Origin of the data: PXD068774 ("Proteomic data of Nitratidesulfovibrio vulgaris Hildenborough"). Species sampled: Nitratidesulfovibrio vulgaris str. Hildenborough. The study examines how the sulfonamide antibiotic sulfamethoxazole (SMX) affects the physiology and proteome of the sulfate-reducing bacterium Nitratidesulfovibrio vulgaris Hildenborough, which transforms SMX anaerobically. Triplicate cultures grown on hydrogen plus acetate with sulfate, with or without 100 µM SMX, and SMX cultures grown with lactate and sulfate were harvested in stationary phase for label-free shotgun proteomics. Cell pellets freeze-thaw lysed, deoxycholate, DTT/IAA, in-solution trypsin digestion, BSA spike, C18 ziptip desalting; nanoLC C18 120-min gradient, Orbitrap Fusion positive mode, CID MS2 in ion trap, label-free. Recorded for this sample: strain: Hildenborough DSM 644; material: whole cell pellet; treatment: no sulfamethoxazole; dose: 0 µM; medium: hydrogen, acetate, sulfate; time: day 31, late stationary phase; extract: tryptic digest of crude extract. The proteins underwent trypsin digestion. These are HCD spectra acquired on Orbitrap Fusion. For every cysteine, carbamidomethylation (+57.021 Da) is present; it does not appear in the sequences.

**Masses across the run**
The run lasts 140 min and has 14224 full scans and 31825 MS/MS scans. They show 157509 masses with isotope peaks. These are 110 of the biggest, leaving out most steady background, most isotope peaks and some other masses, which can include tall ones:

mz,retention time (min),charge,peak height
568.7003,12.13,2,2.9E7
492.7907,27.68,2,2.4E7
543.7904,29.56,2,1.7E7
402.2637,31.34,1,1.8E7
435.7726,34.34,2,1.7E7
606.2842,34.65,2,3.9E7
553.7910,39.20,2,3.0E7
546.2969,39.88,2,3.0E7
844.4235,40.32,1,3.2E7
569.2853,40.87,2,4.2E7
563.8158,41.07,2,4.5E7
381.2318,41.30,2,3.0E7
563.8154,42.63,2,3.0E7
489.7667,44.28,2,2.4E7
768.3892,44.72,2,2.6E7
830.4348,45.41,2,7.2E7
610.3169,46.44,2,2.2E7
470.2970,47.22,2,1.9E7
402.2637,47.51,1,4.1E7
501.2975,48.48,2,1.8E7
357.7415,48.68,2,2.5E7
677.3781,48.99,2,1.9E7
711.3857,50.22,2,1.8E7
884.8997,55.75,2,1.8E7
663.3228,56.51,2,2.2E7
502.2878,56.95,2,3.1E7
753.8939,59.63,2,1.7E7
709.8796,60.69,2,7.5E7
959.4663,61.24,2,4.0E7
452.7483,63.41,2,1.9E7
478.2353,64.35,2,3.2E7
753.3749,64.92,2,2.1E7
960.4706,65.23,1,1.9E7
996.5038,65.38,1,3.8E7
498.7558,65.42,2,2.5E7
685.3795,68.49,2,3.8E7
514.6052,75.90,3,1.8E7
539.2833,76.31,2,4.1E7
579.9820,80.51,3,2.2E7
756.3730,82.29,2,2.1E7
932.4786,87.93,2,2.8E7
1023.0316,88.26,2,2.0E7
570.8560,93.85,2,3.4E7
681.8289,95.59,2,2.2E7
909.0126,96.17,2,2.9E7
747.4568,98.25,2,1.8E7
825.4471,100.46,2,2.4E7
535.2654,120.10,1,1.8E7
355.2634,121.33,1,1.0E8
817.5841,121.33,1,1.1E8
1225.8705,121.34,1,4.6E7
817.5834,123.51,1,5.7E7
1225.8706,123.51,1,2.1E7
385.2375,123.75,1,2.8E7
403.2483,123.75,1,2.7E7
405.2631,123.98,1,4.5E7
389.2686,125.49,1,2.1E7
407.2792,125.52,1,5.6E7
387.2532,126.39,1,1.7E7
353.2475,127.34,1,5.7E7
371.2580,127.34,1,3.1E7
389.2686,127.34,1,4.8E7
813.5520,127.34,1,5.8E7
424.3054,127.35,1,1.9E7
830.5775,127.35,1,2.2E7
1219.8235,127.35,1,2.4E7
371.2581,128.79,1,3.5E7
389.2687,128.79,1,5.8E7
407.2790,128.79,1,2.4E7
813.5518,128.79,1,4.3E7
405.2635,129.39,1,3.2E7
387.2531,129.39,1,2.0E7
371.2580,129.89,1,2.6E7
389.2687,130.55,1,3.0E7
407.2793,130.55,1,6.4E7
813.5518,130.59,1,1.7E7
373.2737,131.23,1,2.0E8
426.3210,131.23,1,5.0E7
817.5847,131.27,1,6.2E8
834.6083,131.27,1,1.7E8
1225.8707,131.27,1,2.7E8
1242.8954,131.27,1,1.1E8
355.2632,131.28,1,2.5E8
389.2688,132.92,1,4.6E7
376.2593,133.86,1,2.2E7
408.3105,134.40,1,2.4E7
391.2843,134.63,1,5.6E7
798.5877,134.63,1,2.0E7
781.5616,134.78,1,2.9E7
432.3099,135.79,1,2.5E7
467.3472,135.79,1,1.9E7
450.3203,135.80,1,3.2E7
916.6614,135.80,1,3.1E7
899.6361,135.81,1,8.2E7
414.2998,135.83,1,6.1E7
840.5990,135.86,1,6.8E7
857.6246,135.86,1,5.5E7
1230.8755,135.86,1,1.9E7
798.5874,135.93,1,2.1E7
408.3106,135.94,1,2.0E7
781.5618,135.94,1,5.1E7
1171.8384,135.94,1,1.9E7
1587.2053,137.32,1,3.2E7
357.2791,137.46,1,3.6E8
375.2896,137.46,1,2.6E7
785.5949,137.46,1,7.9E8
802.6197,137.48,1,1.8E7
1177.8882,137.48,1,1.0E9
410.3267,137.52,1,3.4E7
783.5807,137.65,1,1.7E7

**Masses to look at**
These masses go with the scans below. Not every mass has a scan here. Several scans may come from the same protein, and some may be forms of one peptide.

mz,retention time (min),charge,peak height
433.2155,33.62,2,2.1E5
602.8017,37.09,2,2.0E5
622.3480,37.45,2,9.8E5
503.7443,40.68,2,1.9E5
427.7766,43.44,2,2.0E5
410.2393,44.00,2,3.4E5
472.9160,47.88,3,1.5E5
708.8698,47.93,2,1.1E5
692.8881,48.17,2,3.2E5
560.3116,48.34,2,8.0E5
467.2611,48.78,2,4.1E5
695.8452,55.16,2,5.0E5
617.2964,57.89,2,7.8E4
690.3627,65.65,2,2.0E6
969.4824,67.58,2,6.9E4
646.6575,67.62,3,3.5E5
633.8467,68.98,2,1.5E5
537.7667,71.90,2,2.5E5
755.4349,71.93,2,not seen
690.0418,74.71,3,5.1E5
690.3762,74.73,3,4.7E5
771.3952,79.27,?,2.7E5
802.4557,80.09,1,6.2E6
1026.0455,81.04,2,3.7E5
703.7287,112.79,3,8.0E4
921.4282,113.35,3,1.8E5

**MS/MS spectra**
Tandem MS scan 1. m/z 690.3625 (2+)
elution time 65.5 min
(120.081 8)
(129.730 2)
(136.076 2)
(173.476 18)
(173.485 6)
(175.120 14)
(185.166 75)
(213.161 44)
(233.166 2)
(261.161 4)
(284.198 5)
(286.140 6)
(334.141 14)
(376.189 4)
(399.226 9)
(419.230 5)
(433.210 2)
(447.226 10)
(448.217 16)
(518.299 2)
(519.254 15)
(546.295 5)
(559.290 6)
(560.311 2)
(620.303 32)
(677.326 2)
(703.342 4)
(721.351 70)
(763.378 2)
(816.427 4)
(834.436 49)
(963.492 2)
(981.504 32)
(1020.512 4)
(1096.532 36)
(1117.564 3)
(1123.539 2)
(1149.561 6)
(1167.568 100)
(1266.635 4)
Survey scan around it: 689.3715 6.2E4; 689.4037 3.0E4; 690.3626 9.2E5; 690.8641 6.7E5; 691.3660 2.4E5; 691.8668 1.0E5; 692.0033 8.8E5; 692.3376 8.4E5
Proposed sequence: LVADFLTTAGTDR
Confidence: 0.99
Assignments:
  120.081 imm(F)
  175.120 y1
  185.166 a2
  213.161 b2
  233.166 internal FL-CO
  261.161 internal FL
  284.198 b3
  286.140 internal VAD
  334.141 internal ADF
  376.189 internal DFL
  399.226 b4
  433.210 internal VADF
  447.226 internal ADFL
  448.217 y4
  518.299 a5
  519.254 y5
  546.295 b5
  620.303 y6
  703.342 y7-H2O
  721.351 y7
  816.427 y8-H2O
  834.436 y8
  963.492 y9-H2O
  981.504 y9
  1096.532 y10
  1149.561 y11-H2O
  1167.568 y11
  1266.635 y12

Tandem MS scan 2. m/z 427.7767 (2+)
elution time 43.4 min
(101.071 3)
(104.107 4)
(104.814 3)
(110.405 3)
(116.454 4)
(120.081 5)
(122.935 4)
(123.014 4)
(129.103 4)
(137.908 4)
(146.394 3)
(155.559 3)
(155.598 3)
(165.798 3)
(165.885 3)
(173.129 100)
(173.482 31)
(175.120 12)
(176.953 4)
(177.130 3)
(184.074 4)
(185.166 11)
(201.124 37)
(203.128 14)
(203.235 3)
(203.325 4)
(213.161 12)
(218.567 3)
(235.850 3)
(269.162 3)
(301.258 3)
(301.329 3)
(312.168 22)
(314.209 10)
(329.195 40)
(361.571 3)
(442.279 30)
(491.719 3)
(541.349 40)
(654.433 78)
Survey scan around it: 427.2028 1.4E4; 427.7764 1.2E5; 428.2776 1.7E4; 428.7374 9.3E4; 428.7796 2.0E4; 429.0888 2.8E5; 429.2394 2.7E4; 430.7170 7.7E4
Proposed sequence: TVLVIPGR
Confidence: 0.99
Assignments:
  173.129 a2
  175.120 y1
  185.166 internal VL-CO
  201.124 b2
  213.161 internal VL
  312.168 y3-NH3
  314.209 b3
  329.195 y3
  442.279 y4
  541.349 y5
  654.433 y6

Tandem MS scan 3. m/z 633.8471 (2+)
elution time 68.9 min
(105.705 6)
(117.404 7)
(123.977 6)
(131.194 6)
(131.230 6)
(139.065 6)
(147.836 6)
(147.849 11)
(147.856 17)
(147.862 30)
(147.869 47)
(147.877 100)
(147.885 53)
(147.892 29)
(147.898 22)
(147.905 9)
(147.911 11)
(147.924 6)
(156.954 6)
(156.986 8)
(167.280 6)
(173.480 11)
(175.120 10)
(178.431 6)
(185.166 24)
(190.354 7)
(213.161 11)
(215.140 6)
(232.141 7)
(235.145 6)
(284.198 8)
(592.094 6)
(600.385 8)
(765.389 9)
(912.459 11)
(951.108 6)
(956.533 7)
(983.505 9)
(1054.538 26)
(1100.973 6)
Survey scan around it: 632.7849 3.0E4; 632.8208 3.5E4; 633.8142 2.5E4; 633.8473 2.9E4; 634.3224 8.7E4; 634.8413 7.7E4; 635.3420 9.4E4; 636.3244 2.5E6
Proposed sequence: LVAAFAEGYGIR
Confidence: 0.90
Assignments:
  175.120 y1
  185.166 a2
  213.161 b2
  284.198 b3
  765.389 y7
  912.459 y8
  983.505 y9
  1054.538 y10

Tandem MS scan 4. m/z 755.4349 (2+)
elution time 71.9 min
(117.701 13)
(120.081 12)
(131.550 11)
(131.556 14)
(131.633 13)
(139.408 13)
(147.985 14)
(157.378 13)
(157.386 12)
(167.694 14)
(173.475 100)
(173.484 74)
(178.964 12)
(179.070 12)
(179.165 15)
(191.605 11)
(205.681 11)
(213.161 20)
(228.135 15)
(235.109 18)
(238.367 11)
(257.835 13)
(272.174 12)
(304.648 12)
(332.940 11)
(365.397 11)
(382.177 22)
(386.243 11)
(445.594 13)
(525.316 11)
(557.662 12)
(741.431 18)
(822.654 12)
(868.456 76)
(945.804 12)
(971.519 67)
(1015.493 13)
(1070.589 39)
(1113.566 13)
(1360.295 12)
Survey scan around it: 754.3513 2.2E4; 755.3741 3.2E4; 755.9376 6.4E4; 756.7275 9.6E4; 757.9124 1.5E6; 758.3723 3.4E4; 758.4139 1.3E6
Proposed sequence: LVVQVTEGVVDVPR
Confidence: 0.90
Assignments:
  213.161 b2
  272.174 y2
  741.431 y7
  971.519 y9
  1070.589 y10
Likely co-fragmented peptide: SFFLM(ox)PGEAQPAAK (2+), giving b2 235.109, b3 382.177, y4 386.243, y9 868.456, y10 1015.493

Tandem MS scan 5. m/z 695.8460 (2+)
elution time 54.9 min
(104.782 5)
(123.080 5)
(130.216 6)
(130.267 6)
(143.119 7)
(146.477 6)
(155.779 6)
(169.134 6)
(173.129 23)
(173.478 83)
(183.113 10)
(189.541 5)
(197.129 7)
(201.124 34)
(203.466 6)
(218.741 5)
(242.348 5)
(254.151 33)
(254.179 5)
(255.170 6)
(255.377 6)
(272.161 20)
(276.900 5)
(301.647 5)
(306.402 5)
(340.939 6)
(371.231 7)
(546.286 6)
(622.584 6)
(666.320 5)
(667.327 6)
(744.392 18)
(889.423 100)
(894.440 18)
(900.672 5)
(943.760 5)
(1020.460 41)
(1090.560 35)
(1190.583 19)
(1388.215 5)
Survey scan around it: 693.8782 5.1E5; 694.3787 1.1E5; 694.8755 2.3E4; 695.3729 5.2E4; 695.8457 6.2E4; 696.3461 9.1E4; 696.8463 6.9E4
Proposed sequence: VTAVMPYYGYAR
Confidence: 0.90
Assignments:
  173.129 a2
  183.113 b2-H2O
  201.124 b2
  254.151 b3-H2O
  272.161 b3
  371.231 b4
  889.423 y7
  1020.460 y8
  1190.583 y10

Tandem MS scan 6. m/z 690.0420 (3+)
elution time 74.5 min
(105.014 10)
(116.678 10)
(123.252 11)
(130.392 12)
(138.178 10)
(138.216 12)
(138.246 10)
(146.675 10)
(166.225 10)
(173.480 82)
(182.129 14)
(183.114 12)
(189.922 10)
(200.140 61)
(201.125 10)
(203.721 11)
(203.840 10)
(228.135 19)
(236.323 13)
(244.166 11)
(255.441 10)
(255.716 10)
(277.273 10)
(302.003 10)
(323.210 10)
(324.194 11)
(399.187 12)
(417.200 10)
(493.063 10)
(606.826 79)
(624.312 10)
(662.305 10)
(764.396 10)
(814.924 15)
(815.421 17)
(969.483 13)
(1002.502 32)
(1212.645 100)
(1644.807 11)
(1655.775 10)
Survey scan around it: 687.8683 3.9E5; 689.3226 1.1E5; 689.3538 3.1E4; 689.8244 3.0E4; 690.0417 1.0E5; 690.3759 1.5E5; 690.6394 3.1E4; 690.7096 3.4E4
Proposed sequence: QVIVTDTVPLGDKLNACPK
Confidence: 0.90
Assignments:
  183.114 internal VT-H2O
  200.140 a2
  201.125 internal VT
  228.135 b2
  244.166 y2
  323.210 b3-H2O
  324.194 b3-NH3
  417.200 internal VTDT
  606.826 y11^2
  764.396 y14^2
  814.924 y15^2
  815.421 y15^2 isotope
  1002.502 y9
  1212.645 y11

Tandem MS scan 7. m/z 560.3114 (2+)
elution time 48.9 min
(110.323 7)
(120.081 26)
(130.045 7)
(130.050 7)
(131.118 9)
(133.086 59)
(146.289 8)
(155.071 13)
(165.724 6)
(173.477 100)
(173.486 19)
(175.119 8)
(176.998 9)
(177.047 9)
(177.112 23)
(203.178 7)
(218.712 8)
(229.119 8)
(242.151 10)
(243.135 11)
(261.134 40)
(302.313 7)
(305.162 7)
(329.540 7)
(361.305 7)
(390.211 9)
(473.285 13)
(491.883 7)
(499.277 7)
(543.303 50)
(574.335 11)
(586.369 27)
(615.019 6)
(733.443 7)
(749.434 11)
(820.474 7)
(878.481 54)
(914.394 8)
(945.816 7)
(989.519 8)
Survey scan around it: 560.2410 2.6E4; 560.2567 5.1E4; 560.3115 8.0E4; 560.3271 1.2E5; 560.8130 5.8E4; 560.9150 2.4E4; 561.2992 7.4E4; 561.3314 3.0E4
Proposed sequence: LQEYIGQLR
Confidence: 0.99
Assignments:
  175.119 y1
  242.151 b2
  473.285 y4
  586.369 y5
  749.434 y6
  878.481 y7
  989.519 y8-NH3

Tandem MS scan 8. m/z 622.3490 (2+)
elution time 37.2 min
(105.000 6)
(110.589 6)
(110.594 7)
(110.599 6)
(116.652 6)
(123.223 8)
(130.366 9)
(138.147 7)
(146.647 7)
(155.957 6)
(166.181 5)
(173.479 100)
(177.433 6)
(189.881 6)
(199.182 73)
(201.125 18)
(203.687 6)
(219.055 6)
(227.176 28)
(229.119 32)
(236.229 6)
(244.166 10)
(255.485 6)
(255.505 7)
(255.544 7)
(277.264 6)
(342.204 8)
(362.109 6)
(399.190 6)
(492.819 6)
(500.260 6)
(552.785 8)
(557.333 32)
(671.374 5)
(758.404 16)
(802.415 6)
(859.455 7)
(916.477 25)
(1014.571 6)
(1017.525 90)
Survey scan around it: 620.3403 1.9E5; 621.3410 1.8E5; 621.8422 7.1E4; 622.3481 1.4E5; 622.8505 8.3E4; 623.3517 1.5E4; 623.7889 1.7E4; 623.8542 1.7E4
Proposed sequence: ILTGTSNPELAK
Confidence: 0.99
Assignments:
  199.182 a2
  201.125 y2-NH3
  227.176 b2
  500.260 y10-H2O^2
  557.333 y5
  671.374 y6
  758.404 y7
  859.455 y8
  916.477 y9
  1017.525 y10

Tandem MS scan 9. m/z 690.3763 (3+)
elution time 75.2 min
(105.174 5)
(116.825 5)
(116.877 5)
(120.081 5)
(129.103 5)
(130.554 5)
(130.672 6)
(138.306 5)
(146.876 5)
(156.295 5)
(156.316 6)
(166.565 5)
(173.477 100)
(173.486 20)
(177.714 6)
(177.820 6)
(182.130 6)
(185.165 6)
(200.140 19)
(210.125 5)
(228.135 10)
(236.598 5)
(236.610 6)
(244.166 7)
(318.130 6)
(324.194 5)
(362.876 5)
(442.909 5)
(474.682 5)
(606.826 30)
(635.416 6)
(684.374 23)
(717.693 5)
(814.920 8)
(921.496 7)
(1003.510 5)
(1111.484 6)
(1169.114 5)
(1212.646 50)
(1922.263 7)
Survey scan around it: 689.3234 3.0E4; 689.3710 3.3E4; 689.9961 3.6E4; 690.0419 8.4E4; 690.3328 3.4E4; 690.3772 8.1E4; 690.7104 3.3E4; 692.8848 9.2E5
Proposed sequence: QVIVTDTVPLGDKLNACPK via the M+1 peak
Confidence: 0.60
Assignments:
  129.103 y1-H2O
  200.140 a2
  210.125 b2-H2O
  228.135 b2
  244.166 y2
  318.130 internal TDT
  324.194 b3-NH3
  606.826 y11^2
  684.374 precursor-NH3^3
  814.920 y15^2
  1212.646 y11

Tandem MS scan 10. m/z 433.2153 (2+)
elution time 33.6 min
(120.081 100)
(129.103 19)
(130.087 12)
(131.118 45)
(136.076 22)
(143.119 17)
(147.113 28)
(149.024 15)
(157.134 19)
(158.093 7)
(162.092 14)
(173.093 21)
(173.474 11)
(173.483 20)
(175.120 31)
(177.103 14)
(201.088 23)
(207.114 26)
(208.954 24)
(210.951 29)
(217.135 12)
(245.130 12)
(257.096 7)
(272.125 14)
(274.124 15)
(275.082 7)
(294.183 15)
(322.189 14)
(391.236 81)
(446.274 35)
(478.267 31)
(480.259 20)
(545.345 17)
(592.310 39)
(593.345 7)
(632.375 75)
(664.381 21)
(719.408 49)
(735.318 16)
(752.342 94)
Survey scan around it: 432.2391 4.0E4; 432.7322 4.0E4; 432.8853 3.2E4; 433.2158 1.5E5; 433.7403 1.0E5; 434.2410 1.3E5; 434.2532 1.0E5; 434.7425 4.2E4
Proposed sequence: LCNSPFK
Confidence: 0.99
Assignments:
  120.081 imm(F)
  129.103 y1-H2O
  130.087 y1-NH3
  147.113 y1
  274.124 b2
  294.183 y2
  391.236 y3
  478.267 y4
  592.310 y5
  735.318 y6-NH3
  752.342 y6

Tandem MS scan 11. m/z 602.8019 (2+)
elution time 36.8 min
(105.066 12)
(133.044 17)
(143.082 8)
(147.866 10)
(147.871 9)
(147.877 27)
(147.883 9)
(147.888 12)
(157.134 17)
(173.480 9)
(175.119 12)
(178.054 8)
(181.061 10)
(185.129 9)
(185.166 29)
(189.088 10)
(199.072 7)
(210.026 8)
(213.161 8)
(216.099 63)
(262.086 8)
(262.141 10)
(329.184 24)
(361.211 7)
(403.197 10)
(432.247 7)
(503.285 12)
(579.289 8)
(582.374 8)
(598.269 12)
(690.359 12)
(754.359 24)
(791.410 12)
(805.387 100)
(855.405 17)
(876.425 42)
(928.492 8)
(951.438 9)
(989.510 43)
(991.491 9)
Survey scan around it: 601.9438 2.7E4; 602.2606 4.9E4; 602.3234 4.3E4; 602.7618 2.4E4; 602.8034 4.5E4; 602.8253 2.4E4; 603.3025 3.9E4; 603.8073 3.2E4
Proposed sequence: SQLAPEQFER
Confidence: 0.99
Assignments:
  157.134 internal LA-CO
  175.119 y1
  185.129 internal LA
  199.072 b2-NH3
  216.099 b2
  329.184 b3
  403.197 y6^2
  579.289 y4
  805.387 y6
  876.425 y7
  989.510 y8
Likely co-fragmented peptide: IVNM(ox)NIAAVDK (2+), giving b2 213.161, y2 262.141, y3 361.211, y4 432.247, y5 503.285, y9 991.491

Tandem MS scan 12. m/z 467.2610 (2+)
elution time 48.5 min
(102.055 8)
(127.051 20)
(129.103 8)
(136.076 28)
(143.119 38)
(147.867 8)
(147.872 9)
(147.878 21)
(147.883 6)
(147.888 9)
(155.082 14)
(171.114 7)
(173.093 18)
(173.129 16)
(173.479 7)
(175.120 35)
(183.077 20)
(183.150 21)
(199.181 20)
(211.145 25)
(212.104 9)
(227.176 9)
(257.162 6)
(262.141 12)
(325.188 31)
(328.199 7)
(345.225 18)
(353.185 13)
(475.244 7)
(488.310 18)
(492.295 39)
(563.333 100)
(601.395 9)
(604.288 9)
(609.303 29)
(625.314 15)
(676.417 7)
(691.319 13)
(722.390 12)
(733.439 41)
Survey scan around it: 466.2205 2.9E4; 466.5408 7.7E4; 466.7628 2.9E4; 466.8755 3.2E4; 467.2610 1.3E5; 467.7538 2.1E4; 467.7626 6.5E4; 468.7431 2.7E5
Proposed sequence: EAGIAFAVR
Confidence: 0.99
Assignments:
  102.055 a1
  143.119 internal GI-CO
  171.114 internal GI
  173.093 a2
  175.120 y1
  183.077 b2-H2O
  257.162 y2-NH3
  328.199 y3-NH3
  345.225 y3
  353.185 b4-H2O
  492.295 y4
  563.333 y5
  676.417 y6
  733.439 y7

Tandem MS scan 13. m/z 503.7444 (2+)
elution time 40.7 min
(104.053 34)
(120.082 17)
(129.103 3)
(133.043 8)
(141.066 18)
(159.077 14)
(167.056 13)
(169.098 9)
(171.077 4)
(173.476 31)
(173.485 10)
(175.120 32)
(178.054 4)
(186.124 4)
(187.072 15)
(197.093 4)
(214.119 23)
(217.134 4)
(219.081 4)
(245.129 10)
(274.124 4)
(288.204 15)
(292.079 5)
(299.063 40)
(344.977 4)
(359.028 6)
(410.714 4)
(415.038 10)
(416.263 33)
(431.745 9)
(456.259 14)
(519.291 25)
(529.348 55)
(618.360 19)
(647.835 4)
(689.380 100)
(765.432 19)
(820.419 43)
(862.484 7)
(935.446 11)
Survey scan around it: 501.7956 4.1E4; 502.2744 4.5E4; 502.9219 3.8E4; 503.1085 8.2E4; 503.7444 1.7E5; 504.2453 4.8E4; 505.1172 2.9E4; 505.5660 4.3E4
Proposed sequence: ADMCLQIR
Confidence: 0.99
Assignments:
  104.053 imm(M)
  133.043 imm(C(cam))
  159.077 a2
  175.120 y1
  187.072 b2
  274.124 internal CL
  288.204 y2
  292.079 internal MC
  410.714 y6^2
  416.263 y3
  529.348 y4
  689.380 y5
  820.419 y6
  935.446 y7

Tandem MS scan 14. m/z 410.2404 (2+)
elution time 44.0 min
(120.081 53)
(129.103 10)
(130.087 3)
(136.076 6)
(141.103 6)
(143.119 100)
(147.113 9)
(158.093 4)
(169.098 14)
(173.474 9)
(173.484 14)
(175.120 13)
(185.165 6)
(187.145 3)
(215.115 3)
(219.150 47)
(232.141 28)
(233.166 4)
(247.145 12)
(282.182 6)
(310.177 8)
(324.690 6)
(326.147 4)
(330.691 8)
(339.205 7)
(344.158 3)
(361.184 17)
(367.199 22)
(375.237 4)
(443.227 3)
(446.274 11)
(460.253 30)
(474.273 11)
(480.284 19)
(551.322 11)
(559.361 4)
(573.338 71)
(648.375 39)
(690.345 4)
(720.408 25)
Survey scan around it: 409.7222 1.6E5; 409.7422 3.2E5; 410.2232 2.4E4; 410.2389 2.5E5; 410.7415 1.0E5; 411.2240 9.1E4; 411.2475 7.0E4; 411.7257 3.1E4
Proposed sequence: VFLVEGR
Confidence: 0.99
Assignments:
  120.081 imm(F)
  158.093 y1-NH3
  175.120 y1
  215.115 y2-NH3
  219.150 a2
  232.141 y2
  247.145 b2
  344.158 y3-NH3
  361.184 y3
  443.227 y4-NH3
  460.253 y4
  573.338 y5
  720.408 y6

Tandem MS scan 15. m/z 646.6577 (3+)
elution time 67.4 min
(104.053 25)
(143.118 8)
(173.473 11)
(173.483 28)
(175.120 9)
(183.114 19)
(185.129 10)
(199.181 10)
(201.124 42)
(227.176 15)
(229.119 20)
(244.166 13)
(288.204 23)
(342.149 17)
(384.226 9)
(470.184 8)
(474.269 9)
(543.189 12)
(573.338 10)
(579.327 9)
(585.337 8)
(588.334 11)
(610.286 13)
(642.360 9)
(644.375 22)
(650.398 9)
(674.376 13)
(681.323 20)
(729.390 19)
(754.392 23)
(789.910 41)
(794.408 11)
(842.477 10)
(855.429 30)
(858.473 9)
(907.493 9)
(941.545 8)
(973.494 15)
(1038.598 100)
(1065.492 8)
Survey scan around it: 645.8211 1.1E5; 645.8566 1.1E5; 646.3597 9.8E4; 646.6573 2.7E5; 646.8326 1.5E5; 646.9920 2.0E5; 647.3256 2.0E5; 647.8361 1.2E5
Proposed sequence: EVMACATHPVLSGPAIER
Confidence: 0.99
Assignments:
  104.053 imm(M)
  175.120 y1
  185.129 internal AI
  201.124 a2
  229.119 b2
  342.149 b3-H2O
  470.184 internal CATH
  579.327 y11-H2O^2
  585.337 y5
  588.334 y11^2
  642.360 y6
  674.376 y13^2
  729.390 y7
  754.392 y14^2
  789.910 y15^2
  842.477 y8
  855.429 y16^2
  941.545 y9
  1038.598 y10

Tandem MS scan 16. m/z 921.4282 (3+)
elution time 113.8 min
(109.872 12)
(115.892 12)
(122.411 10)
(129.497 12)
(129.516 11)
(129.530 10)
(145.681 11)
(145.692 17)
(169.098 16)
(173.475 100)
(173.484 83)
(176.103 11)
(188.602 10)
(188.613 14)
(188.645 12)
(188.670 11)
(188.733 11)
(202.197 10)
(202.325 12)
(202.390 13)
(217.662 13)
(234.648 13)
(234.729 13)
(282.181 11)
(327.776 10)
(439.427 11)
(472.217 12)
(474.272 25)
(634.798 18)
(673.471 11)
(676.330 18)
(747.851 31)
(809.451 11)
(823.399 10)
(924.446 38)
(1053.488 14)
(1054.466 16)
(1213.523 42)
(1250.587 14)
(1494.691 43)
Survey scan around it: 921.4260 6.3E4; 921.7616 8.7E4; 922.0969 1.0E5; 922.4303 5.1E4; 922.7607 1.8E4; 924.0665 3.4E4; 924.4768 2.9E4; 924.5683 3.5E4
Proposed sequence: AICNHLGCQITPALCETFSDGEIR
Confidence: 0.90
Assignments:
  282.181 internal PAL
  474.272 y4
  634.798 b11^2
  676.330 y6
  747.851 y13^2
  823.399 y7
  924.446 y8
  1053.488 y9
  1054.466 b9
  1213.523 y10
  1250.587 b11-H2O
  1494.691 y13

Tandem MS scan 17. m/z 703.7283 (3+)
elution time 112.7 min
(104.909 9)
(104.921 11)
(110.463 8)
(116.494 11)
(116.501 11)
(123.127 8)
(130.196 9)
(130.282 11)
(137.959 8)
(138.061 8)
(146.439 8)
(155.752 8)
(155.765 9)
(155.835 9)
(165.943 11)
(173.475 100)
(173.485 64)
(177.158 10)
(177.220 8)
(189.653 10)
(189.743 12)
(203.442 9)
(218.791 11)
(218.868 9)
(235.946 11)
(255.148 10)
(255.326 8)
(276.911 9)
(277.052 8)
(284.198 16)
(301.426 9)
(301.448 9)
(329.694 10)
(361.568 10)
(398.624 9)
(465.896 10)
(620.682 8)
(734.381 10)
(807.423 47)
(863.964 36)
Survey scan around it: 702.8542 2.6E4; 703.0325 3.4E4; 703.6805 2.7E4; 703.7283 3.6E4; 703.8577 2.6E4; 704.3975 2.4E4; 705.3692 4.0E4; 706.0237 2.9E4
Proposed sequence: LGLVIFPPRDDADALAAQVK
Confidence: 0.55
Assignments:
  284.198 b3
  807.423 y15^2
  863.964 y16^2

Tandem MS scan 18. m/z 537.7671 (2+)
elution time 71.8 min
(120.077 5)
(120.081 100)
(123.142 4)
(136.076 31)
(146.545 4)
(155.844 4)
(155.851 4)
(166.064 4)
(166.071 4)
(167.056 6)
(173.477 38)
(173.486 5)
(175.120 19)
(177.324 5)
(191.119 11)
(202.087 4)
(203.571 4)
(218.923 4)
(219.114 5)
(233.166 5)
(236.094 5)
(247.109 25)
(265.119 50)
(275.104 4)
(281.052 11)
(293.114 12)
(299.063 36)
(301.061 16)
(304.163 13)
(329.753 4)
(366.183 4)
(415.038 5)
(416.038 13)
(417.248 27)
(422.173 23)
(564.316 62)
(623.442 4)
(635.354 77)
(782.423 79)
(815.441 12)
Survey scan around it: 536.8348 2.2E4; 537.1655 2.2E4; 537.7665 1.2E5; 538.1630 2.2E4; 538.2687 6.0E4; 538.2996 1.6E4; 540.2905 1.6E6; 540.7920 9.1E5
Proposed sequence: EYFAFIER
Confidence: 0.99
Assignments:
  120.081 imm(F)
  136.076 imm(Y)
  175.120 y1
  191.119 internal FA-CO
  219.114 internal FA
  265.119 a2
  275.104 b2-H2O
  293.114 b2
  304.163 y2
  366.183 internal FAF
  417.248 y3
  422.173 b3-H2O
  564.316 y4
  635.354 y5
  782.423 y6

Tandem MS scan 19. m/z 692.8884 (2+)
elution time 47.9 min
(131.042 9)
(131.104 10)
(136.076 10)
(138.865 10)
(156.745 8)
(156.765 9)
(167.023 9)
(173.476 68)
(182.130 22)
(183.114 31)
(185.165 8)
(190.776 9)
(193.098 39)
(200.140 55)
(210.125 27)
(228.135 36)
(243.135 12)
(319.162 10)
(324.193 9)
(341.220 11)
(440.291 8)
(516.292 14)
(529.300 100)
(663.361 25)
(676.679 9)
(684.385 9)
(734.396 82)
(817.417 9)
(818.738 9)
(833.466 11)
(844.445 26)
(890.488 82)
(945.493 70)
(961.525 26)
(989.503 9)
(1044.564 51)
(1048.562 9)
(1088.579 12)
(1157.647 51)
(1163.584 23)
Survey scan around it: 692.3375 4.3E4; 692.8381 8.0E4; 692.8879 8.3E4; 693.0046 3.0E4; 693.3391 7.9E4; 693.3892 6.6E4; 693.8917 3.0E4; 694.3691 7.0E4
Against scan 6, the neutral mass is about 683.34 Da lighter. Shared peaks include scan 6's b2. Shifted by that mass: scan 6's y9 to 319.162 (y3 here), y11 to 529.300 (y5 here).
Proposed sequence: QVIVTDTVPLGDK
Confidence: 0.99
Assignments:
  200.140 a2
  210.125 b2-H2O
  228.135 b2
  319.162 y3
  324.193 b3-NH3
  341.220 b3
  440.291 b4
  529.300 y5
  844.445 y8
  945.493 y9
  1044.564 y10
  1157.647 y11

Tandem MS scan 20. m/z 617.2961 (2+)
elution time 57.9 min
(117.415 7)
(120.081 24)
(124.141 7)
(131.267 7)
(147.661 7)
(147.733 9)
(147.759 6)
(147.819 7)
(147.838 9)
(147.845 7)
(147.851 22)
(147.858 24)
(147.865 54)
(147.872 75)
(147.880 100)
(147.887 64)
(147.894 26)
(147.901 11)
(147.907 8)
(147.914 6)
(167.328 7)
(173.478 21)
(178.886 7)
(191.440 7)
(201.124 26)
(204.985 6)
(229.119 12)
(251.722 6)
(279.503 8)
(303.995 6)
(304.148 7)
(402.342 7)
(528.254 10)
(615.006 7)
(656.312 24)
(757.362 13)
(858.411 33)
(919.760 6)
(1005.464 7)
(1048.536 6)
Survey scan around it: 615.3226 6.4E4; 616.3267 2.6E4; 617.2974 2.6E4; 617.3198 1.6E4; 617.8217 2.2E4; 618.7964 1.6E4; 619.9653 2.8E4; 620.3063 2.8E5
Proposed sequence: DLFTTGATHDR
Confidence: 0.99
Assignments:
  120.081 imm(F)
  201.124 a2
  229.119 b2
  528.254 y4
  656.312 y6
  757.362 y7
  858.411 y8

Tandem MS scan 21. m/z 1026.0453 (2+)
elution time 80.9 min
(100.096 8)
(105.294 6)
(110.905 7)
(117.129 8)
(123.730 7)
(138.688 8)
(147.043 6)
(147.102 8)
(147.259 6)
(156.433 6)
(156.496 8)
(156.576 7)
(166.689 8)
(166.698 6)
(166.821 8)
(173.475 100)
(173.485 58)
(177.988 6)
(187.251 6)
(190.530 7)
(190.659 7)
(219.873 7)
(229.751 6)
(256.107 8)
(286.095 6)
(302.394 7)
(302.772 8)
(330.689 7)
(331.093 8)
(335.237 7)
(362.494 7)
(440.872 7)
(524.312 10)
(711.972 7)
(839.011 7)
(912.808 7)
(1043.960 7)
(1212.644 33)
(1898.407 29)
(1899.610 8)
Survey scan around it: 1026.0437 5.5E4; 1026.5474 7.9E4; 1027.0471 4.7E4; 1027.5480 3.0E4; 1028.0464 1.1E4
Proposed sequence: (pyro)-QVIVTDTVPLGDKLNACPK
Confidence: 0.60
Assignments:
  524.312 b5
  1212.644 y11

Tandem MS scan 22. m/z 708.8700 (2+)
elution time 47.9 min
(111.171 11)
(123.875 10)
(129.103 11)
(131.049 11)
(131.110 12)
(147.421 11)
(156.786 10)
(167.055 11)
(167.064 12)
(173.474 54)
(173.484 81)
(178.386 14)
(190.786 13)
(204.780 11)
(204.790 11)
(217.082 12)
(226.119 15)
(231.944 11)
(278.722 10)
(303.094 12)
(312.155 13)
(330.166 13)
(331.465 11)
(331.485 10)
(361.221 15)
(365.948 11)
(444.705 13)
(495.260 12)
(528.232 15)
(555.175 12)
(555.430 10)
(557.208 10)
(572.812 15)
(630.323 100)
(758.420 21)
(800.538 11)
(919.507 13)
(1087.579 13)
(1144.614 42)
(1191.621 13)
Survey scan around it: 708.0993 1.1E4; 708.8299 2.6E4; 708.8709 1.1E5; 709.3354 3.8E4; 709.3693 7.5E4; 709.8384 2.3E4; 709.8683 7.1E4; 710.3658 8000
Proposed sequence: DTLSELKPGDVSR
Confidence: 0.90
Assignments:
  217.082 b2
  312.155 b3-H2O
  330.166 b3
  361.221 y3
  528.232 b5-H2O
  630.323 y6
  758.420 y7
  1087.579 y10

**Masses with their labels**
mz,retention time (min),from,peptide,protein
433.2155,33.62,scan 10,LCNSPFK,prsA
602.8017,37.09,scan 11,SQLAPEQFER,Peptidyl-prolyl cis-trans isomerase domain protein (Q72AT9)
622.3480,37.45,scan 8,ILTGTSNPELAK,prsA
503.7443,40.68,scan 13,ADMCLQIR,metF
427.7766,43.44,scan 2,TVLVIPGR,Smr family protein (Q729L9)
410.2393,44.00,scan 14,VFLVEGR,Peptidyl-prolyl cis-trans isomerase domain protein (Q72AT9)
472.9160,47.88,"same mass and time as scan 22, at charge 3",DTLSELKPGDVSR,Peptidyl-prolyl cis-trans isomerase domain protein (Q72AT9)
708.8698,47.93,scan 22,DTLSELKPGDVSR,Peptidyl-prolyl cis-trans isomerase domain protein (Q72AT9)
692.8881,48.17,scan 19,QVIVTDTVPLGDK,prsA
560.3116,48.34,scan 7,LQEYIGQLR,Peptidyl-prolyl cis-trans isomerase domain protein (Q72AT9)
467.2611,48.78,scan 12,EAGIAFAVR,metF
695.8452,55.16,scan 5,VTAVMPYYGYAR,prsA
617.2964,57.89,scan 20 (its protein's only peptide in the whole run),DLFTTGATHDR,"Amino acid ABC transporter, ATP-binding protein (Q72DG1) (rests on one peptide)"
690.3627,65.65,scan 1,LVADFLTTAGTDR,prsA
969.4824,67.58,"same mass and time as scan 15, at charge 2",EVMACATHPVLSGPAIER,prsA
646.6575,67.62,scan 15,EVMACATHPVLSGPAIER,prsA
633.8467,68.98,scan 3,LVAAFAEGYGIR,Uncharacterized protein (Q72E90)
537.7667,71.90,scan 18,EYFAFIER,metF
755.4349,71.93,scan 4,LVVQVTEGVVDVPR,Uncharacterized protein (Q72E90)
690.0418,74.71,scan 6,QVIVTDTVPLGDKLNACPK,prsA
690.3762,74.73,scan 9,QVIVTDTVPLGDKLNACPK via the M+1 peak (uncertain),"prsA, if the peptide is right"
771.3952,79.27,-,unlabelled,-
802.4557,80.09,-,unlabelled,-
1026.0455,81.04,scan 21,(pyro)-QVIVTDTVPLGDKLNACPK (uncertain),"prsA, if the peptide is right"
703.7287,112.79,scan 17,LGLVIFPPRDDADALAAQVK (uncertain),"Peptidyl-prolyl cis-trans isomerase domain protein (Q72AT9), if the peptide is right"
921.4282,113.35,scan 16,AICNHLGCQITPALCETFSDGEIR,prsA

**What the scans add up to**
- Scans 1, 5, 6, 8, 10, 15, 16 and 19: 8 peptides of Ribose-phosphate pyrophosphokinase (prsA, Q72BQ9). These scans cover residues 7-42, 86-97, 112-124 and 241-284 of its 312 residues. Scans 9 and 21 may belong here too.
- Scans 3 and 4: 2 peptides of Uncharacterized protein (DVU_0688, Q72E90). These scans cover residues 70-95 of its 166 residues.
- Scans 7, 11, 14 and 22: 4 peptides of Peptidyl-prolyl cis-trans isomerase domain protein (DVU_1901, Q72AT9). These scans cover residues 148-157, 275-294 and 331-339 of its 348 residues. Scan 17 may belong here too.
- Scans 12, 13 and 18: 3 peptides of Methylenetetrahydrofolate reductase (metF, Q72DD2). These scans cover residues 186-193, 249-257 and 278-285 of its 291 residues.